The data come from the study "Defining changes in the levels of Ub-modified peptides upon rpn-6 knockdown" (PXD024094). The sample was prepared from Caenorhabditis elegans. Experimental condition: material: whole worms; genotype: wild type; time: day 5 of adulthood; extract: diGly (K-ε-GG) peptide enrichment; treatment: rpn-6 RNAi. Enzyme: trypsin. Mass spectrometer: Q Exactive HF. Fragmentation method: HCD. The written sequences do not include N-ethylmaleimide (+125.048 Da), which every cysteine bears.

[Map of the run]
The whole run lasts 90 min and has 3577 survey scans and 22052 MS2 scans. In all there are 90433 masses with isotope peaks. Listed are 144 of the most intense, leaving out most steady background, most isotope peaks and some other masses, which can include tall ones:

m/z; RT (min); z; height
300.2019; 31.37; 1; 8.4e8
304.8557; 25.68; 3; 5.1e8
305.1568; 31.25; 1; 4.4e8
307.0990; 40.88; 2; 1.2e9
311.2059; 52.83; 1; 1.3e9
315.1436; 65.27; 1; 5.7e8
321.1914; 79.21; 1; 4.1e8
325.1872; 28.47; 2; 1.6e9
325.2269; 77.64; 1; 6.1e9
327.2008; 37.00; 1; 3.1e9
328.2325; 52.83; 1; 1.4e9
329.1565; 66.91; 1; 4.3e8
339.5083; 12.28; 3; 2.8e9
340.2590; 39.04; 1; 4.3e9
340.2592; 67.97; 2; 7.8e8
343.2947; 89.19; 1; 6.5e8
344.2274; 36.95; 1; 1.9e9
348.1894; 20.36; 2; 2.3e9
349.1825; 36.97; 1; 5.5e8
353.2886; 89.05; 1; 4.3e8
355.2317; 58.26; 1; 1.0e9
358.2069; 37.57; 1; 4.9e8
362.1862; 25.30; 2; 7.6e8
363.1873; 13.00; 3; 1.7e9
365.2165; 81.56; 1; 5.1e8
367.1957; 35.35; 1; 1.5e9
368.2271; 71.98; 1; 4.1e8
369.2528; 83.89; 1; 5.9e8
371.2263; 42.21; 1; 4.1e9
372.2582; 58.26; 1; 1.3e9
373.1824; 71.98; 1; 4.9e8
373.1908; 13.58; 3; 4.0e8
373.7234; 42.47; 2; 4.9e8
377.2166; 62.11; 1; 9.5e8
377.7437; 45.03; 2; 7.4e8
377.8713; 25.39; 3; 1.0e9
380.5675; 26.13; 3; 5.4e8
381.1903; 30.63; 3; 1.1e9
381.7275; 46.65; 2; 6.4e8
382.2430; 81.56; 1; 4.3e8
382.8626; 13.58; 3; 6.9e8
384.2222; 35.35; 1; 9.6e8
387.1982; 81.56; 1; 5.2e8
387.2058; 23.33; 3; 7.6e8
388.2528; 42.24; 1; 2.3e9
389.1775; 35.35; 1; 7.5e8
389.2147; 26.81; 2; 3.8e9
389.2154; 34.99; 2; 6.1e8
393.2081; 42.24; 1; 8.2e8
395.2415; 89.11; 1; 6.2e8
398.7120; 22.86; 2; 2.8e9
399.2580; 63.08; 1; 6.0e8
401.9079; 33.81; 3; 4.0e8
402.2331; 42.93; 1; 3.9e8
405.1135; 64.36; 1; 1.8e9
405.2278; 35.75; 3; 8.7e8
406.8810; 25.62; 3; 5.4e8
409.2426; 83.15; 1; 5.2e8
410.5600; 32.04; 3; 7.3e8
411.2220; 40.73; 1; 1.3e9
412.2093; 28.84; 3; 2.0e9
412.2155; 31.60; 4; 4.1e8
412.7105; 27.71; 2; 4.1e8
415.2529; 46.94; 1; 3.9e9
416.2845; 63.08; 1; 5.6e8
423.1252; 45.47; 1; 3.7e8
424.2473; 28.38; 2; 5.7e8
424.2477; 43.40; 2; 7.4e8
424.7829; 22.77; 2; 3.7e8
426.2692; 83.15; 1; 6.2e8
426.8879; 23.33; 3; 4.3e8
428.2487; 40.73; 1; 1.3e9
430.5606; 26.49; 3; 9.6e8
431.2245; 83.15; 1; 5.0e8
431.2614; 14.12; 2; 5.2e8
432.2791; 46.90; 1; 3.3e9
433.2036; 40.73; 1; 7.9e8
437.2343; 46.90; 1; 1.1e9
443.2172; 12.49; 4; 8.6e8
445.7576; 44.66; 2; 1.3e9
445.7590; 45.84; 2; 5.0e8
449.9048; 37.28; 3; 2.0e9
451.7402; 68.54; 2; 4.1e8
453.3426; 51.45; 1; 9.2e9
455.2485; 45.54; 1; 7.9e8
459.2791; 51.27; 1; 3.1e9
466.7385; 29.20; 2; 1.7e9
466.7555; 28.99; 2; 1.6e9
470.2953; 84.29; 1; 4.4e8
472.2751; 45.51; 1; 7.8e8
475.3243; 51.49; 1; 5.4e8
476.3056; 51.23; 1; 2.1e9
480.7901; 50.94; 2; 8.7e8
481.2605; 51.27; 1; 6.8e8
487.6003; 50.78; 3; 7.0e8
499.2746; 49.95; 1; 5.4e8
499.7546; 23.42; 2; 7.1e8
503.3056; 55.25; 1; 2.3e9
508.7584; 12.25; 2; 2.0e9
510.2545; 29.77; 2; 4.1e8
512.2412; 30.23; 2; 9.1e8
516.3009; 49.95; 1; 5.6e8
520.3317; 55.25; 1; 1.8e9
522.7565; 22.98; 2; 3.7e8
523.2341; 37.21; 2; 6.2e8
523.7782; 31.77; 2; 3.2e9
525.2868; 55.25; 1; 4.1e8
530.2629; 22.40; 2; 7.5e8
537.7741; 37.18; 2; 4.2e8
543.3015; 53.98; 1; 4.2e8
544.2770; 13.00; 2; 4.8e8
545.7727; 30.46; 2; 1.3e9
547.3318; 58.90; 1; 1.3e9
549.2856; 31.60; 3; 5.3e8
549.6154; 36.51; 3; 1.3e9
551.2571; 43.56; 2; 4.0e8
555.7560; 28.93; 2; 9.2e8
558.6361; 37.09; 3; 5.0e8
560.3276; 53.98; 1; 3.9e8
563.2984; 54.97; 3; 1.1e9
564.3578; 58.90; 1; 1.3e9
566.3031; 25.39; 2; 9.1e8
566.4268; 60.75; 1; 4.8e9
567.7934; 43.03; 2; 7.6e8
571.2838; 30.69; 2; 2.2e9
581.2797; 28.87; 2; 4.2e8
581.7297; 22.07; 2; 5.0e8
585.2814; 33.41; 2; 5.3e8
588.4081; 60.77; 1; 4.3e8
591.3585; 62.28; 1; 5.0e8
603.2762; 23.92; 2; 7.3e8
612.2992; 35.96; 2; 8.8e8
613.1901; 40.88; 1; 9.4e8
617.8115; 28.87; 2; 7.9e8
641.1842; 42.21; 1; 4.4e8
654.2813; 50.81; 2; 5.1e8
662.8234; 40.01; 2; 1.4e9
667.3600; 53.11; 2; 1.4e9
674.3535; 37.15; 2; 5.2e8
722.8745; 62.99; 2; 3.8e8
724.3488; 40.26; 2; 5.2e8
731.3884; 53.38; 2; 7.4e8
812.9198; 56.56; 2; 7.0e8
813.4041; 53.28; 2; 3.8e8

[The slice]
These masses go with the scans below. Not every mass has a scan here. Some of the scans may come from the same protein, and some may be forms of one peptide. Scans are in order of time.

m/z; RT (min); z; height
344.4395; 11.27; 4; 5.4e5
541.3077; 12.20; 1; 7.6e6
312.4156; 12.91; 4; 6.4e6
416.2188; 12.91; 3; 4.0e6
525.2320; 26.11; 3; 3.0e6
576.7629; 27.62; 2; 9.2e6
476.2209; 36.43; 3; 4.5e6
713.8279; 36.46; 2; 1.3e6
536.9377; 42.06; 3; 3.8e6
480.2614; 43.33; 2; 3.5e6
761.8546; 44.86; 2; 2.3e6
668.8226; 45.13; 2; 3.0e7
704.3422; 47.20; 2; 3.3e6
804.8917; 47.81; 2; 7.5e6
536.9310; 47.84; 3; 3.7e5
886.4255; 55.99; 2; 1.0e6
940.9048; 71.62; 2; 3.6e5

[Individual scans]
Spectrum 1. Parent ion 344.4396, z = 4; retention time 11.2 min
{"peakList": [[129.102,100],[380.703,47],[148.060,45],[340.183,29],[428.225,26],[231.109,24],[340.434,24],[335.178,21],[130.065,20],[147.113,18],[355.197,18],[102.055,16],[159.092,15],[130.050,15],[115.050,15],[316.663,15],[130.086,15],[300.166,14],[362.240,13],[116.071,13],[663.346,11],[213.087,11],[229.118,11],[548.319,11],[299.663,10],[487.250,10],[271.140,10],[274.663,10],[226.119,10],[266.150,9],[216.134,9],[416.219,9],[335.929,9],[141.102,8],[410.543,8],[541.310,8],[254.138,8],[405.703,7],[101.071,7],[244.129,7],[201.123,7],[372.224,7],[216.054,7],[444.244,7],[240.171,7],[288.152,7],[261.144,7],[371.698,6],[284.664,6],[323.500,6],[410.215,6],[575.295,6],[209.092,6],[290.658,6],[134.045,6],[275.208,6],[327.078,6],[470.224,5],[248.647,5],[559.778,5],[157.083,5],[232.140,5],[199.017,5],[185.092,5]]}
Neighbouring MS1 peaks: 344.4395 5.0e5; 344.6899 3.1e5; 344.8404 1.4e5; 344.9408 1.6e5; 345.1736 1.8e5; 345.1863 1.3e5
What each peak is: 147.113 [y1 +K], 275.208 [y2 +K], 362.240 [y3 +S], 548.319 [y4 +W], 274.663 [y4(2+)], 663.346 [y5 +D], 380.703 [y6(2+) +P], 254.138 [y6(3+)], 335.178 [y8(3+) +DK], 559.778 [y9(2+) +D], 416.219 [y10(3+) +K], 129.102 [b2(2+) +KK], 372.224 [b3 +D], 487.250 [b4 +D], 244.129 [b4(2+)], 410.215 [b10(3+)], 130.086 [y1-17], 266.150 [y4-17(2+)], 371.698 [y6-18(2+)], 240.171 [b2-17], 355.197 [b3-17], 470.224 [b4-17], 299.663 [b5-17(2+)], 405.703 [b7-17(2+)], 340.183 [prec-17(4+)], 185.092 [int. PD-28], 213.087 [int. PD], 216.134 [int. SK], 159.092 [imm W], 340.434 [prec-17(4+)+i]
Interpretation: KKDDKPDWSKK - 0.99
From: Troponin I 2 (unc-27, Q9GYF1)

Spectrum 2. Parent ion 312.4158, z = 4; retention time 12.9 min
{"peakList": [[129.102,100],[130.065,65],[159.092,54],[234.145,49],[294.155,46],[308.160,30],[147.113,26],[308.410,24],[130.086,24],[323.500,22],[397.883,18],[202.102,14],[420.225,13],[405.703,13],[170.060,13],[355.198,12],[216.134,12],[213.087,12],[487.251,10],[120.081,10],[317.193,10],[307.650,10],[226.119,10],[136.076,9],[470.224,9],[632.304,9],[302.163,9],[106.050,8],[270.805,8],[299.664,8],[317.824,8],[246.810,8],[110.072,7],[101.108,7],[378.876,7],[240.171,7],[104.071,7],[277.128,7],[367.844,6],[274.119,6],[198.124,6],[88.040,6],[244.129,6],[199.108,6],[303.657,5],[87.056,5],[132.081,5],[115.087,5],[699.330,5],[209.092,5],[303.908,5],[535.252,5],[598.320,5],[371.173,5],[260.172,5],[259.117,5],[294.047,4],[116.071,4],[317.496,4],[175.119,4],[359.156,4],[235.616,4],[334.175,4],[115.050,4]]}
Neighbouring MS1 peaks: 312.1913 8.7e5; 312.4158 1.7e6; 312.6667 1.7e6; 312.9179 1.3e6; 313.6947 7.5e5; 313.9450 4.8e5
Compared with scan 1, this peptide measures about 128.10 Da lighter. Recurring here: that scan's b2(2+), b4, b4(2+) and y1. Shifted by that mass: scan 1's y3 to 234.145 (y2 here), y4 to 420.225 (y3 here), y5 to 535.252 (y4 here).
What each peak is: 147.113 [y1 +K], 234.145 [y2 +S], 420.225 [y3 +W], 535.252 [y4 +D], 632.304 [y5 +P], 129.102 [b2(2+) +KK], 487.251 [b4 +DD], 244.129 [b4(2+)], 130.086 [y1-17], 216.134 [y2-18], 202.102 [y3-17(2+)], 307.650 [y5-18(2+)], 240.171 [b2-17], 355.198 [b3-17], 470.224 [b4-17], 235.616 [b4-17(2+)], 598.320 [b5-17], 299.664 [b5-17(2+)], 405.703 [b7-17(2+)], 101.108 [a1], 308.160 [prec-17(4+)], 213.087 [int. PD], 274.119 [int. WS], 359.156 [int. KDD], 88.040 [imm D], 159.092 [imm W], 308.410 [prec-17(4+)+i]
Interpretation: KKDDKPDWSK - 0.99
From: Troponin I 2 (unc-27, Q9GYF1)

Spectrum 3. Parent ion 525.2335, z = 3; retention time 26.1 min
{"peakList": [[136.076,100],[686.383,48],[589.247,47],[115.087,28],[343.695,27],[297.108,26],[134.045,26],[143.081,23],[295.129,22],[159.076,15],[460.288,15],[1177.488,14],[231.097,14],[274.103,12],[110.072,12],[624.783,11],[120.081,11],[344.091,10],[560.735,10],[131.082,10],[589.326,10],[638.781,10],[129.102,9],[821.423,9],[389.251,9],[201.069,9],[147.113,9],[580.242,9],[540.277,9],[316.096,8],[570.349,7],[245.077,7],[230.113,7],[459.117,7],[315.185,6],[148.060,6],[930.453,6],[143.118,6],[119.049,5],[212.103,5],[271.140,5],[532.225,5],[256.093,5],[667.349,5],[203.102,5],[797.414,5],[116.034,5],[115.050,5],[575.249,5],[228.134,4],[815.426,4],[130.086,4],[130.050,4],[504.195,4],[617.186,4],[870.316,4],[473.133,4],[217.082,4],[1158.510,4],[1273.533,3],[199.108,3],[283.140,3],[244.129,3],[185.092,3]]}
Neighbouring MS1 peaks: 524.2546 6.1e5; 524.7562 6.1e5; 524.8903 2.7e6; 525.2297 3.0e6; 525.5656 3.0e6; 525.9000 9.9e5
What each peak is: 147.113 [y1 +K], 389.251 [y2 +K(gg)], 460.288 [y3 +A], 589.326 [y4 +E], 686.383 [y5 +P], 343.695 [y5(2+)], 815.426 [y6 +E], 930.453 [y7 +D], 1158.510 [y8 +C], 1273.533 [y9 +D], 143.081 [b2 +AA], 230.113 [b3 +S], 129.102 [y1-18], 130.086 [y1-17], 797.414 [y6-18], 212.103 [b3-18], 283.140 [b4-18], 115.087 [a2], 256.093 [int. SAD-18], 274.103 [int. SAD], 459.117 [int. DCD], 473.133 [int. CDE], 540.277 [int. PEAK(gg)]
Interpretation: AASADCDEPEAK(gg)K - 0.99
From: Acidic leucine-rich nuclear phosphoprotein 32-related protein 2 (T19H12.2, O01615)

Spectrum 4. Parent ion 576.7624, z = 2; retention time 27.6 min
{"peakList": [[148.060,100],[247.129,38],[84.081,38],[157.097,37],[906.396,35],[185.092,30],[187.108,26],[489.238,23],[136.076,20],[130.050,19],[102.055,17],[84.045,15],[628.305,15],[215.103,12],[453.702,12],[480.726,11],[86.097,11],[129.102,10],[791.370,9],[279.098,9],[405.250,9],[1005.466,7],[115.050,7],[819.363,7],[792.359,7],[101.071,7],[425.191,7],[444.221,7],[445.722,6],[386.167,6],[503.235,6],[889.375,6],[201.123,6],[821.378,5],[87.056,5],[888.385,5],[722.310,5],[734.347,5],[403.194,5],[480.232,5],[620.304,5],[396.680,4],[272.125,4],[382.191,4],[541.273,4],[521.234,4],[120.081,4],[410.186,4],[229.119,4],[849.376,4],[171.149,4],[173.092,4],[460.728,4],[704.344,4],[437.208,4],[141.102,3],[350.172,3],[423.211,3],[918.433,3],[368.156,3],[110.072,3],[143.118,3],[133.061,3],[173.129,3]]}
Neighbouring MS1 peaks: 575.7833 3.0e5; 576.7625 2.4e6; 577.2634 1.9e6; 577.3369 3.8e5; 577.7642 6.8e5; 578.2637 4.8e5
What each peak is: 148.060 [y1 +E], 247.129 [y2 +V], 185.092 [b2 +SP], 272.125 [b3 +S], 386.167 [b4 +N], 628.305 [b5 +K(gg)], 791.370 [b6 +Y], 906.396 [b7 +D], 453.702 [b7(2+)], 1005.466 [b8 +V], 503.235 [b8(2+)], 130.050 [y1-18], 229.119 [y2-18], 368.156 [b4-18], 888.385 [b7-18], 889.375 [b7-17], 157.097 [a2], 187.108 [int. DV-28], 215.103 [int. DV], 279.098 [int. YD], 444.221 [int. SNK(gg)], 521.234 [int. K(gg)YD], 541.273 [int. PSNK(gg)], 620.304 [int. K(gg)YDV], 819.363 [int. PSNK(gg)YD], 84.045 [imm E-18], 87.056 [imm N], 102.055 [imm E], 136.076 [imm Y]
Interpretation: SPSNK(gg)YDVE - 0.99
From: Ubiquilin (ubql-1, G5EFF7)

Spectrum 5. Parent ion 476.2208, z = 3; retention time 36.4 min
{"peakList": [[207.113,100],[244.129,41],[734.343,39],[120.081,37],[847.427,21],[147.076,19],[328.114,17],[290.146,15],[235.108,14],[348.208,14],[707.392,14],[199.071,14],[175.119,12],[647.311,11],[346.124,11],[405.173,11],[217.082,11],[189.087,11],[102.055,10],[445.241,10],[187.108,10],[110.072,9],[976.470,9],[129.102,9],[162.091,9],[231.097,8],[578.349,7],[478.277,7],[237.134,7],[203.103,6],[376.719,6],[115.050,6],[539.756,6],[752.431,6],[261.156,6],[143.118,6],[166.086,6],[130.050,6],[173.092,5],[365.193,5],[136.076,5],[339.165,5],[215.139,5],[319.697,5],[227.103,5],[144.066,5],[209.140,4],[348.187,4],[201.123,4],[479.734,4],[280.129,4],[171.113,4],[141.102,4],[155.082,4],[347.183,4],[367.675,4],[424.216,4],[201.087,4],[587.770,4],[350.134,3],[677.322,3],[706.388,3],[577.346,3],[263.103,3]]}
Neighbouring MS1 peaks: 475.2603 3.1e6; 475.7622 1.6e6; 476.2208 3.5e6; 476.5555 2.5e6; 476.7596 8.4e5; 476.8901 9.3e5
What each peak is: 175.119 [y1 +R], 290.146 [y2 +D], 405.173 [y3 +D], 647.311 [y4 +K(gg)], 734.343 [y5 +S], 367.675 [y5(2+)], 847.427 [y6 +L], 424.216 [y6(2+)], 976.470 [y7 +E], 235.108 [b2 +SF], 350.134 [b3 +D], 479.734 [y7-18(2+)], 587.770 [y9-18(2+)], 207.113 [a2], 189.087 [int. DT-28], 199.071 [int. DT-18], 201.123 [int. LS], 203.103 [int. TE-28], 217.082 [int. DT], 231.097 [int. TE], 263.103 [int. FD], 328.114 [int. DTE-18], 346.124 [int. DTE], 102.055 [imm E], 120.081 [imm F]
Interpretation: SFDTELSK(gg)DDR - 0.99
From: V-type proton ATPase subunit (vha-16, Q95YD5)

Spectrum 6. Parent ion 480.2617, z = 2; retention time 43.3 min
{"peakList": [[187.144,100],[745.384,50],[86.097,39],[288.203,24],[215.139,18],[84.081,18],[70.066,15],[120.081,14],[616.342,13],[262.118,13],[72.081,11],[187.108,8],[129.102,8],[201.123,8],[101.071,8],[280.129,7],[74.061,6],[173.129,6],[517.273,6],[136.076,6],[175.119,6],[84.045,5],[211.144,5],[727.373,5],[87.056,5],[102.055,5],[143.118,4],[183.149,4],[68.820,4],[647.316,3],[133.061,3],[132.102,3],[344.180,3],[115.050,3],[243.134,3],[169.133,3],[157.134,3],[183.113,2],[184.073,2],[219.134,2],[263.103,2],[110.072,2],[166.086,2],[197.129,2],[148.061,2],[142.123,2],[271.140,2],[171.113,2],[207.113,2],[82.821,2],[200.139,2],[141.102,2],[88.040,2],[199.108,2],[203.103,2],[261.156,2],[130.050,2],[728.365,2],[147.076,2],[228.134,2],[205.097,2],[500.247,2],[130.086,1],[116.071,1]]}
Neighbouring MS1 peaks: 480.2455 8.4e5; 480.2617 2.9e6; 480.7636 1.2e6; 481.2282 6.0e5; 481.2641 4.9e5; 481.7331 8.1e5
What each peak is: 175.119 [y1 +R], 288.203 [y2 +L], 517.273 [y4 +ND], 616.342 [y5 +V], 745.384 [y6 +E], 215.139 [b2 +TI], 344.180 [b3 +E], 500.247 [y4-17], 727.373 [y6-18], 197.129 [b2-18], 74.061 [a1], 187.144 [a2], 243.134 [int. IE], 72.081 [imm V], 84.045 [imm E-18], 86.097 [imm L/I], 87.056 [imm N], 88.040 [imm D], 102.055 [imm E]
Interpretation: TIEVNDLR - 0.98
From: Troponin I 2 (unc-27, Q9GYF1)

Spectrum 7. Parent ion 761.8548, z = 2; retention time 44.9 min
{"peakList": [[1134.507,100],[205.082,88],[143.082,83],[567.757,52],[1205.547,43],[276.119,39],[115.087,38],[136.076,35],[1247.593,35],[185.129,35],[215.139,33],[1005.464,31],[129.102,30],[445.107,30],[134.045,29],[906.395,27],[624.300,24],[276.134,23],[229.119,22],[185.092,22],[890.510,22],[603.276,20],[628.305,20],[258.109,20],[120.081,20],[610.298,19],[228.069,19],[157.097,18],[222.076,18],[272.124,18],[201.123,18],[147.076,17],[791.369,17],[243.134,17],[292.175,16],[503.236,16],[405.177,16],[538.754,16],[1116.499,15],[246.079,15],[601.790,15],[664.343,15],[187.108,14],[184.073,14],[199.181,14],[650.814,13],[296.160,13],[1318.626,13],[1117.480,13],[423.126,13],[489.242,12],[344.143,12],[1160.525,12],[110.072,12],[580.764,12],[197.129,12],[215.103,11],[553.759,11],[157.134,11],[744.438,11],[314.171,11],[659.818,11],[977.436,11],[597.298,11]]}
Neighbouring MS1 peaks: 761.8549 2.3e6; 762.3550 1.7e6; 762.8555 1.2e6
Compared with scan 4, the neutral mass is about 370.18 Da heavier. Shared peaks include scan 4's b2, b3, b5, b6, b7, b8 and b8(2+).
What each peak is: 134.045 [y1 +D], 205.082 [y2 +A], 276.119 [y3 +A], 185.092 [b2 +SP], 272.124 [b3 +S], 628.305 [b5 +NK(gg)], 791.369 [b6 +Y], 906.395 [b7 +D], 1005.464 [b8 +V], 503.236 [b8(2+)], 1134.507 [b9 +E], 567.757 [b9(2+)], 1247.593 [b10 +I], 624.300 [b10(2+)], 1318.626 [b11 +A], 659.818 [b11(2+)], 258.109 [y3-18], 610.298 [b5-18], 1116.499 [b9-18], 1117.480 [b9-17], 650.814 [b11-18(2+)], 157.097 [a2], 115.087 [int. AA-28], 143.082 [int. AA], 157.134 [int. IA-28], 185.129 [int. IA], 187.108 [int. DV-28], 201.123 [int. VE-28], 215.103 [int. DV], 215.139 [int. EI-28], 229.119 [int. VE], 243.134 [int. EI], 296.160 [int. EIA-18], 314.171 [int. EIA], 344.143 [int. DVE], 136.076 [imm Y]
Interpretation: SPSNK(gg)YDVEIAAD - 0.99
From: Ubiquilin (ubql-1, G5EFF7)

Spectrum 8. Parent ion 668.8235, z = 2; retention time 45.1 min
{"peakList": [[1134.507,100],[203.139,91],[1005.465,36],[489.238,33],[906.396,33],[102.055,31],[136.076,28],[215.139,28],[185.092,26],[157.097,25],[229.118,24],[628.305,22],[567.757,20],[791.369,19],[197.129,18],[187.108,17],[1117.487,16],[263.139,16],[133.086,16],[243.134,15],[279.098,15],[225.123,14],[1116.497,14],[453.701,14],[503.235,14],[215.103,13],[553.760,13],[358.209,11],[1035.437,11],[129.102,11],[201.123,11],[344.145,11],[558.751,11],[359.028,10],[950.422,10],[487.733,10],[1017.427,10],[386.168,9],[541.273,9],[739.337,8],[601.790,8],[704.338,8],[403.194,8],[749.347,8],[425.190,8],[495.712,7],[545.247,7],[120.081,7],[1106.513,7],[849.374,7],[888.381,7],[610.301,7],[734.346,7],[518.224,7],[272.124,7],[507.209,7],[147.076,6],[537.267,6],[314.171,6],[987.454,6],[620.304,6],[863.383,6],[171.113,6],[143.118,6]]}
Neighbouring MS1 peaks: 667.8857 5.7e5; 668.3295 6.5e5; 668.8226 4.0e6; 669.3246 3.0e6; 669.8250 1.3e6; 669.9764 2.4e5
Compared with scan 4, this peptide measures about 184.12 Da heavier. The peaks in common include scan 4's b3, b4, b5, b6, b7, b7(2+), b8 and b8(2+).
What each peak is: 203.139 [y2 +IA], 185.092 [b2 +SP], 272.124 [b3 +S], 386.168 [b4 +N], 628.305 [b5 +K(gg)], 791.369 [b6 +Y], 906.396 [b7 +D], 453.701 [b7(2+)], 1005.465 [b8 +V], 503.235 [b8(2+)], 1134.507 [b9 +E], 567.757 [b9(2+)], 314.171 [y3-18], 610.301 [b5-18], 888.381 [b7-18], 987.454 [b8-18], 1116.497 [b9-18], 1117.487 [b9-17], 558.751 [b9-18(2+)], 157.097 [a2], 1106.513 [a9], 187.108 [int. DV-28], 201.123 [int. VE-28], 215.103 [int. DV], 215.139 [int. EI-28], 225.123 [int. EI-18], 229.118 [int. VE], 243.134 [int. EI], 279.098 [int. YD], 344.145 [int. DVE], 507.209 [int. YDVE], 541.273 [int. PSNK(gg)], 620.304 [int. K(gg)YDV], 704.338 [int. PSNK(gg)Y], 102.055 [imm E], 136.076 [imm Y]
Interpretation: SPSNK(gg)YDVEIA - 0.98
From: Ubiquilin (ubql-1, G5EFF7)

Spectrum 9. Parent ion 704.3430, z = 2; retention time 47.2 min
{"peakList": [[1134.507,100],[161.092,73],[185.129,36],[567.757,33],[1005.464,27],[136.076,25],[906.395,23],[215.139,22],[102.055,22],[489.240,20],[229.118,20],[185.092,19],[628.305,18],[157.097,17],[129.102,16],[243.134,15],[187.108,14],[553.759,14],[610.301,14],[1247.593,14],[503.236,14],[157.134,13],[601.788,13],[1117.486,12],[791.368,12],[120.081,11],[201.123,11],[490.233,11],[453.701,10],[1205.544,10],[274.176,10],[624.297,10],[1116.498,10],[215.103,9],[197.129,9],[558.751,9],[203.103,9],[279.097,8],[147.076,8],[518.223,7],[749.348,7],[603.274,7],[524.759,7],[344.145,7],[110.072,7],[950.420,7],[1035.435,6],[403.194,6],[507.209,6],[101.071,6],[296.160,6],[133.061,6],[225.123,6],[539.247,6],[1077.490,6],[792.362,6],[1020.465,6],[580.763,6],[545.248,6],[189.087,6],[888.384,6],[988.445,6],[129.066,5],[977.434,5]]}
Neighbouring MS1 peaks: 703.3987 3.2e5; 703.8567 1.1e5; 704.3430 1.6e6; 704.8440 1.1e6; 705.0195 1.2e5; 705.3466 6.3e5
Relative to scan 8, the neutral mass is about 71.04 Da heavier. Shared peaks include scan 8's b5, b6, b7, b7(2+), b8, b8(2+), b9 and b9(2+). Shifted by that mass: that scan's y2 to 274.176 (y3 here).
What each peak is: 161.092 [y2 +AA], 274.176 [y3 +I], 185.092 [b2 +SP], 628.305 [b5 +SNK(gg)], 791.368 [b6 +Y], 906.395 [b7 +D], 453.701 [b7(2+)], 1005.464 [b8 +V], 503.236 [b8(2+)], 1134.507 [b9 +E], 567.757 [b9(2+)], 1247.593 [b10 +I], 624.297 [b10(2+)], 888.384 [b7-18], 988.445 [b8-17], 1116.498 [b9-18], 1117.486 [b9-17], 558.751 [b9-18(2+)], 157.097 [a2], 157.134 [int. IA-28], 185.129 [int. IA], 187.108 [int. DV-28], 201.123 [int. VE-28], 215.103 [int. DV], 215.139 [int. EI-28], 225.123 [int. EI-18], 229.118 [int. VE], 243.134 [int. EI], 279.097 [int. YD], 344.145 [int. DVE], 507.209 [int. YDVE], 102.055 [imm E], 136.076 [imm Y]
Interpretation: SPSNK(gg)YDVEIAA - 0.98
From: Ubiquilin (ubql-1, G5EFF7)

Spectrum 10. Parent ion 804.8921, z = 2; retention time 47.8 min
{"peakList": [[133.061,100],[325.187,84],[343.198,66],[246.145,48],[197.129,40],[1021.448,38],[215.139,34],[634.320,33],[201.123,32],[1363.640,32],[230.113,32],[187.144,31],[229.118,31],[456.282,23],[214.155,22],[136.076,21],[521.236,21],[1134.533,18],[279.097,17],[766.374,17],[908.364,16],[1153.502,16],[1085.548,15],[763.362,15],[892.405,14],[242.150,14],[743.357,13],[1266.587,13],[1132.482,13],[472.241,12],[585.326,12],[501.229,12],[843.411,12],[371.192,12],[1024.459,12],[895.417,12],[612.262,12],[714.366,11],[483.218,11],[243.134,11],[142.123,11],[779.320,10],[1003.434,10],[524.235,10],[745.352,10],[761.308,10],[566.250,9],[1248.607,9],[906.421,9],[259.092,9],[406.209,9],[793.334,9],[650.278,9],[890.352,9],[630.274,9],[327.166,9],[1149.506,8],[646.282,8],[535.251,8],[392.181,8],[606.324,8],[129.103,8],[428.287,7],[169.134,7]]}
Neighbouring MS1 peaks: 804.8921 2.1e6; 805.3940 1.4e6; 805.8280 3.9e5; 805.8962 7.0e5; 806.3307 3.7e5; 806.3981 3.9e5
What each peak is: 133.061 [y1 +N], 246.145 [y2 +I], 524.235 [y4 +YD], 766.374 [y5 +K(gg)], 895.417 [y6 +E], 1024.459 [y7 +E], 1153.502 [y8 +E], 1266.587 [y9 +L], 215.139 [b2 +LT], 343.198 [b3 +Q], 456.282 [b4 +L], 585.326 [b5 +E], 714.366 [b6 +E], 843.411 [b7 +E], 1085.548 [b8 +K(gg)], 1248.607 [b9 +Y], 1363.640 [b10 +D], 229.118 [y2-17], 197.129 [b2-18], 325.187 [b3-18], 187.144 [a2], 428.287 [a4], 214.155 [int. QL-28], 230.113 [int. TQ], 242.150 [int. QL], 243.134 [int. LE], 259.092 [int. EE], 279.097 [int. YD], 371.192 [int. QLE], 392.181 [int. YDI], 406.209 [int. K(gg)Y], 472.241 [int. TQLE], 483.218 [int. EEK(gg)-18], 501.229 [int. EEK(gg)], 521.236 [int. K(gg)YD], 535.251 [int. EK(gg)Y], 630.274 [int. EEEK(gg)], 634.320 [int. K(gg)YDI], 650.278 [int. EK(gg)YD], 136.076 [imm Y]
Interpretation: LTQLEEEK(gg)YDIN - 0.99
From: Troponin I 2 (unc-27, Q9GYF1)

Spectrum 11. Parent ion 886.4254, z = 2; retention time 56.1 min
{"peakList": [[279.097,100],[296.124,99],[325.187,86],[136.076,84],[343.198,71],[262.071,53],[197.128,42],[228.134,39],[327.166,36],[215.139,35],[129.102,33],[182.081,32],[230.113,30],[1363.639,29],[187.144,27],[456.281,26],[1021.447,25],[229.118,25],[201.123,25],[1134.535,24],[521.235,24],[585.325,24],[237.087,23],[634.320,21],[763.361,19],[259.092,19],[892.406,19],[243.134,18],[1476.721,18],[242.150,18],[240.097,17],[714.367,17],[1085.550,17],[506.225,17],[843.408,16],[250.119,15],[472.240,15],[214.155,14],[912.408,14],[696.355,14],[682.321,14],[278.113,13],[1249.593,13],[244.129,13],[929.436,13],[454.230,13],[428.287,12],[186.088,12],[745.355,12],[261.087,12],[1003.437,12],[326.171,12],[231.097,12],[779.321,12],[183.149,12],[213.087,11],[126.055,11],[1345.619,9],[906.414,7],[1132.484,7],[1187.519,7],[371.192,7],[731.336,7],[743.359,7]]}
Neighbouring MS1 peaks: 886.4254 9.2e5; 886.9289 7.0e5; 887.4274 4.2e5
Relative to scan 10, the neutral mass is about 163.07 Da heavier. Shared peaks include scan 10's b2, b3, b4, b5, b6, b7, b8 and b10. Shifted by that mass: that scan's y1 to 296.124 (y2 here), y5 to 929.436 (y6 here), y7 to 1187.519 (y8 here).
What each peak is: 182.081 [y1 +Y], 296.124 [y2 +N], 929.436 [y6], 1187.519 [y8 +EE], 215.139 [b2 +LT], 343.198 [b3 +Q], 456.281 [b4 +L], 585.325 [b5 +E], 714.367 [b6 +E], 843.408 [b7 +E], 1085.550 [b8 +K(gg)], 1363.639 [b10 +YD], 682.321 [b10(2+)], 1476.721 [b11 +I], 278.113 [y2-18], 279.097 [y2-17], 506.225 [y4-18], 912.408 [y6-17], 521.235 [y7-17(2+)], 197.128 [b2-18], 325.187 [b3-18], 326.171 [b3-17], 696.355 [b6-18], 1345.619 [b10-18], 187.144 [a2], 428.287 [a4], 201.123 [int. DI-28], 214.155 [int. QL-28], 228.134 [int. IN], 229.118 [int. DI], 230.113 [int. TQ], 231.097 [int. EE-28], 242.150 [int. QL], 243.134 [int. LE], 259.092 [int. EE], 371.192 [int. QLE], 472.240 [int. TQLE], 634.320 [int. K(gg)YDI], 136.076 [imm Y]
Interpretation: LTQLEEEK(gg)YDINY - 0.99
From: Troponin I 2 (unc-27, Q9GYF1)

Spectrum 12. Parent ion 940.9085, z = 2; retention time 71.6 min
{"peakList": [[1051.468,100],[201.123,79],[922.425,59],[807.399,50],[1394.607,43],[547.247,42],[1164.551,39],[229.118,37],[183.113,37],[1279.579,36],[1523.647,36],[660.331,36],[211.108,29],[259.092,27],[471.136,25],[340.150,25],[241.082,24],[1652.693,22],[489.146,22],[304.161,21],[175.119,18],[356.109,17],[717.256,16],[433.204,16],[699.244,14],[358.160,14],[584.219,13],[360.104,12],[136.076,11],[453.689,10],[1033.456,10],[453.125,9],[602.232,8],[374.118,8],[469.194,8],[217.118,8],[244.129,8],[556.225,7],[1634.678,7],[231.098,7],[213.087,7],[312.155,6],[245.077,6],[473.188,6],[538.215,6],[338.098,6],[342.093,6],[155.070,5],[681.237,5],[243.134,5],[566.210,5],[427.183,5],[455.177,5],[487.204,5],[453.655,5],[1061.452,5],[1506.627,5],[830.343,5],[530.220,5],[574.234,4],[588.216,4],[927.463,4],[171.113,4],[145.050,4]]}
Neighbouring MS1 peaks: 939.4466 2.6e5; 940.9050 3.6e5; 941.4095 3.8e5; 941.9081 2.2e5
What each peak is: 175.119 [y1 +R], 304.161 [y2 +E], 433.204 [y3 +E], 547.247 [y4 +N], 660.331 [y5 +L], 807.399 [y6 +F], 922.425 [y7 +D], 1051.468 [y8 +E], 1164.551 [y9 +I], 1279.579 [y10 +D], 1394.607 [y11 +D], 1523.647 [y12 +E], 1652.693 [y13 +E], 229.118 [b2 +EV], 358.160 [b3 +E], 487.204 [b4 +E], 602.232 [b5 +D], 717.256 [b6 +D], 830.343 [b7 +I], 530.220 [y4-17], 1033.456 [y8-18], 1506.627 [y12-17], 1634.678 [y13-18], 211.108 [b2-18], 340.150 [b3-18], 469.194 [b4-18], 584.219 [b5-18], 699.244 [b6-18], 201.123 [a2], 574.234 [a5], 231.098 [int. EE-28], 241.082 [int. EE-18], 243.134 [int. IE], 245.077 [int. ED], 259.092 [int. EE], 342.093 [int. EDD-18], 356.109 [int. EED-18], 360.104 [int. EDD], 374.118 [int. EED], 473.188 [int. VEED], 489.146 [int. EEDD]
Interpretation: EVEEDDIEDFLNEER - 0.99
From: Suppressor of presenilin-2 (spr-2, Q18240)

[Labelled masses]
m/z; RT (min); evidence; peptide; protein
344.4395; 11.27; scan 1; KKDDKPDWSKK; unc-27
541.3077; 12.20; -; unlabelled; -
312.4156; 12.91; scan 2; KKDDKPDWSK; unc-27
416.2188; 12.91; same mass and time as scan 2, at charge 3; KKDDKPDWSK; unc-27
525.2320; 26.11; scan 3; AASADCDEPEAK(gg)K; T19H12.2
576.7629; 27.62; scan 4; SPSNK(gg)YDVE; ubql-1
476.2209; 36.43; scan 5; SFDTELSK(gg)DDR; vha-16
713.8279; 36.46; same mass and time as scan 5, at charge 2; SFDTELSK(gg)DDR; vha-16
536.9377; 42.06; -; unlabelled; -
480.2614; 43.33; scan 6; TIEVNDLR; unc-27
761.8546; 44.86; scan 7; SPSNK(gg)YDVEIAAD; ubql-1
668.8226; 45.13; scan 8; SPSNK(gg)YDVEIA; ubql-1
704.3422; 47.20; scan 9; SPSNK(gg)YDVEIAA; ubql-1
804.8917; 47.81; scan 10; LTQLEEEK(gg)YDIN; unc-27
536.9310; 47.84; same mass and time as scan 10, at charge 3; LTQLEEEK(gg)YDIN; unc-27
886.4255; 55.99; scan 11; LTQLEEEK(gg)YDINY; unc-27
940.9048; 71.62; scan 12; EVEEDDIEDFLNEER; spr-2

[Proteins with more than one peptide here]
- Scans 1, 2, 6, 10 and 11: 5 peptides of Troponin I 2 (unc-27, Q9GYF1). These scans cover residues 106-118, 131-138 and 190-200 of its 242 residues.
- Scans 4, 7, 8 and 9: 4 peptides of Ubiquilin (ubql-1, G5EFF7). These scans cover residues 14-26 of its 502 residues.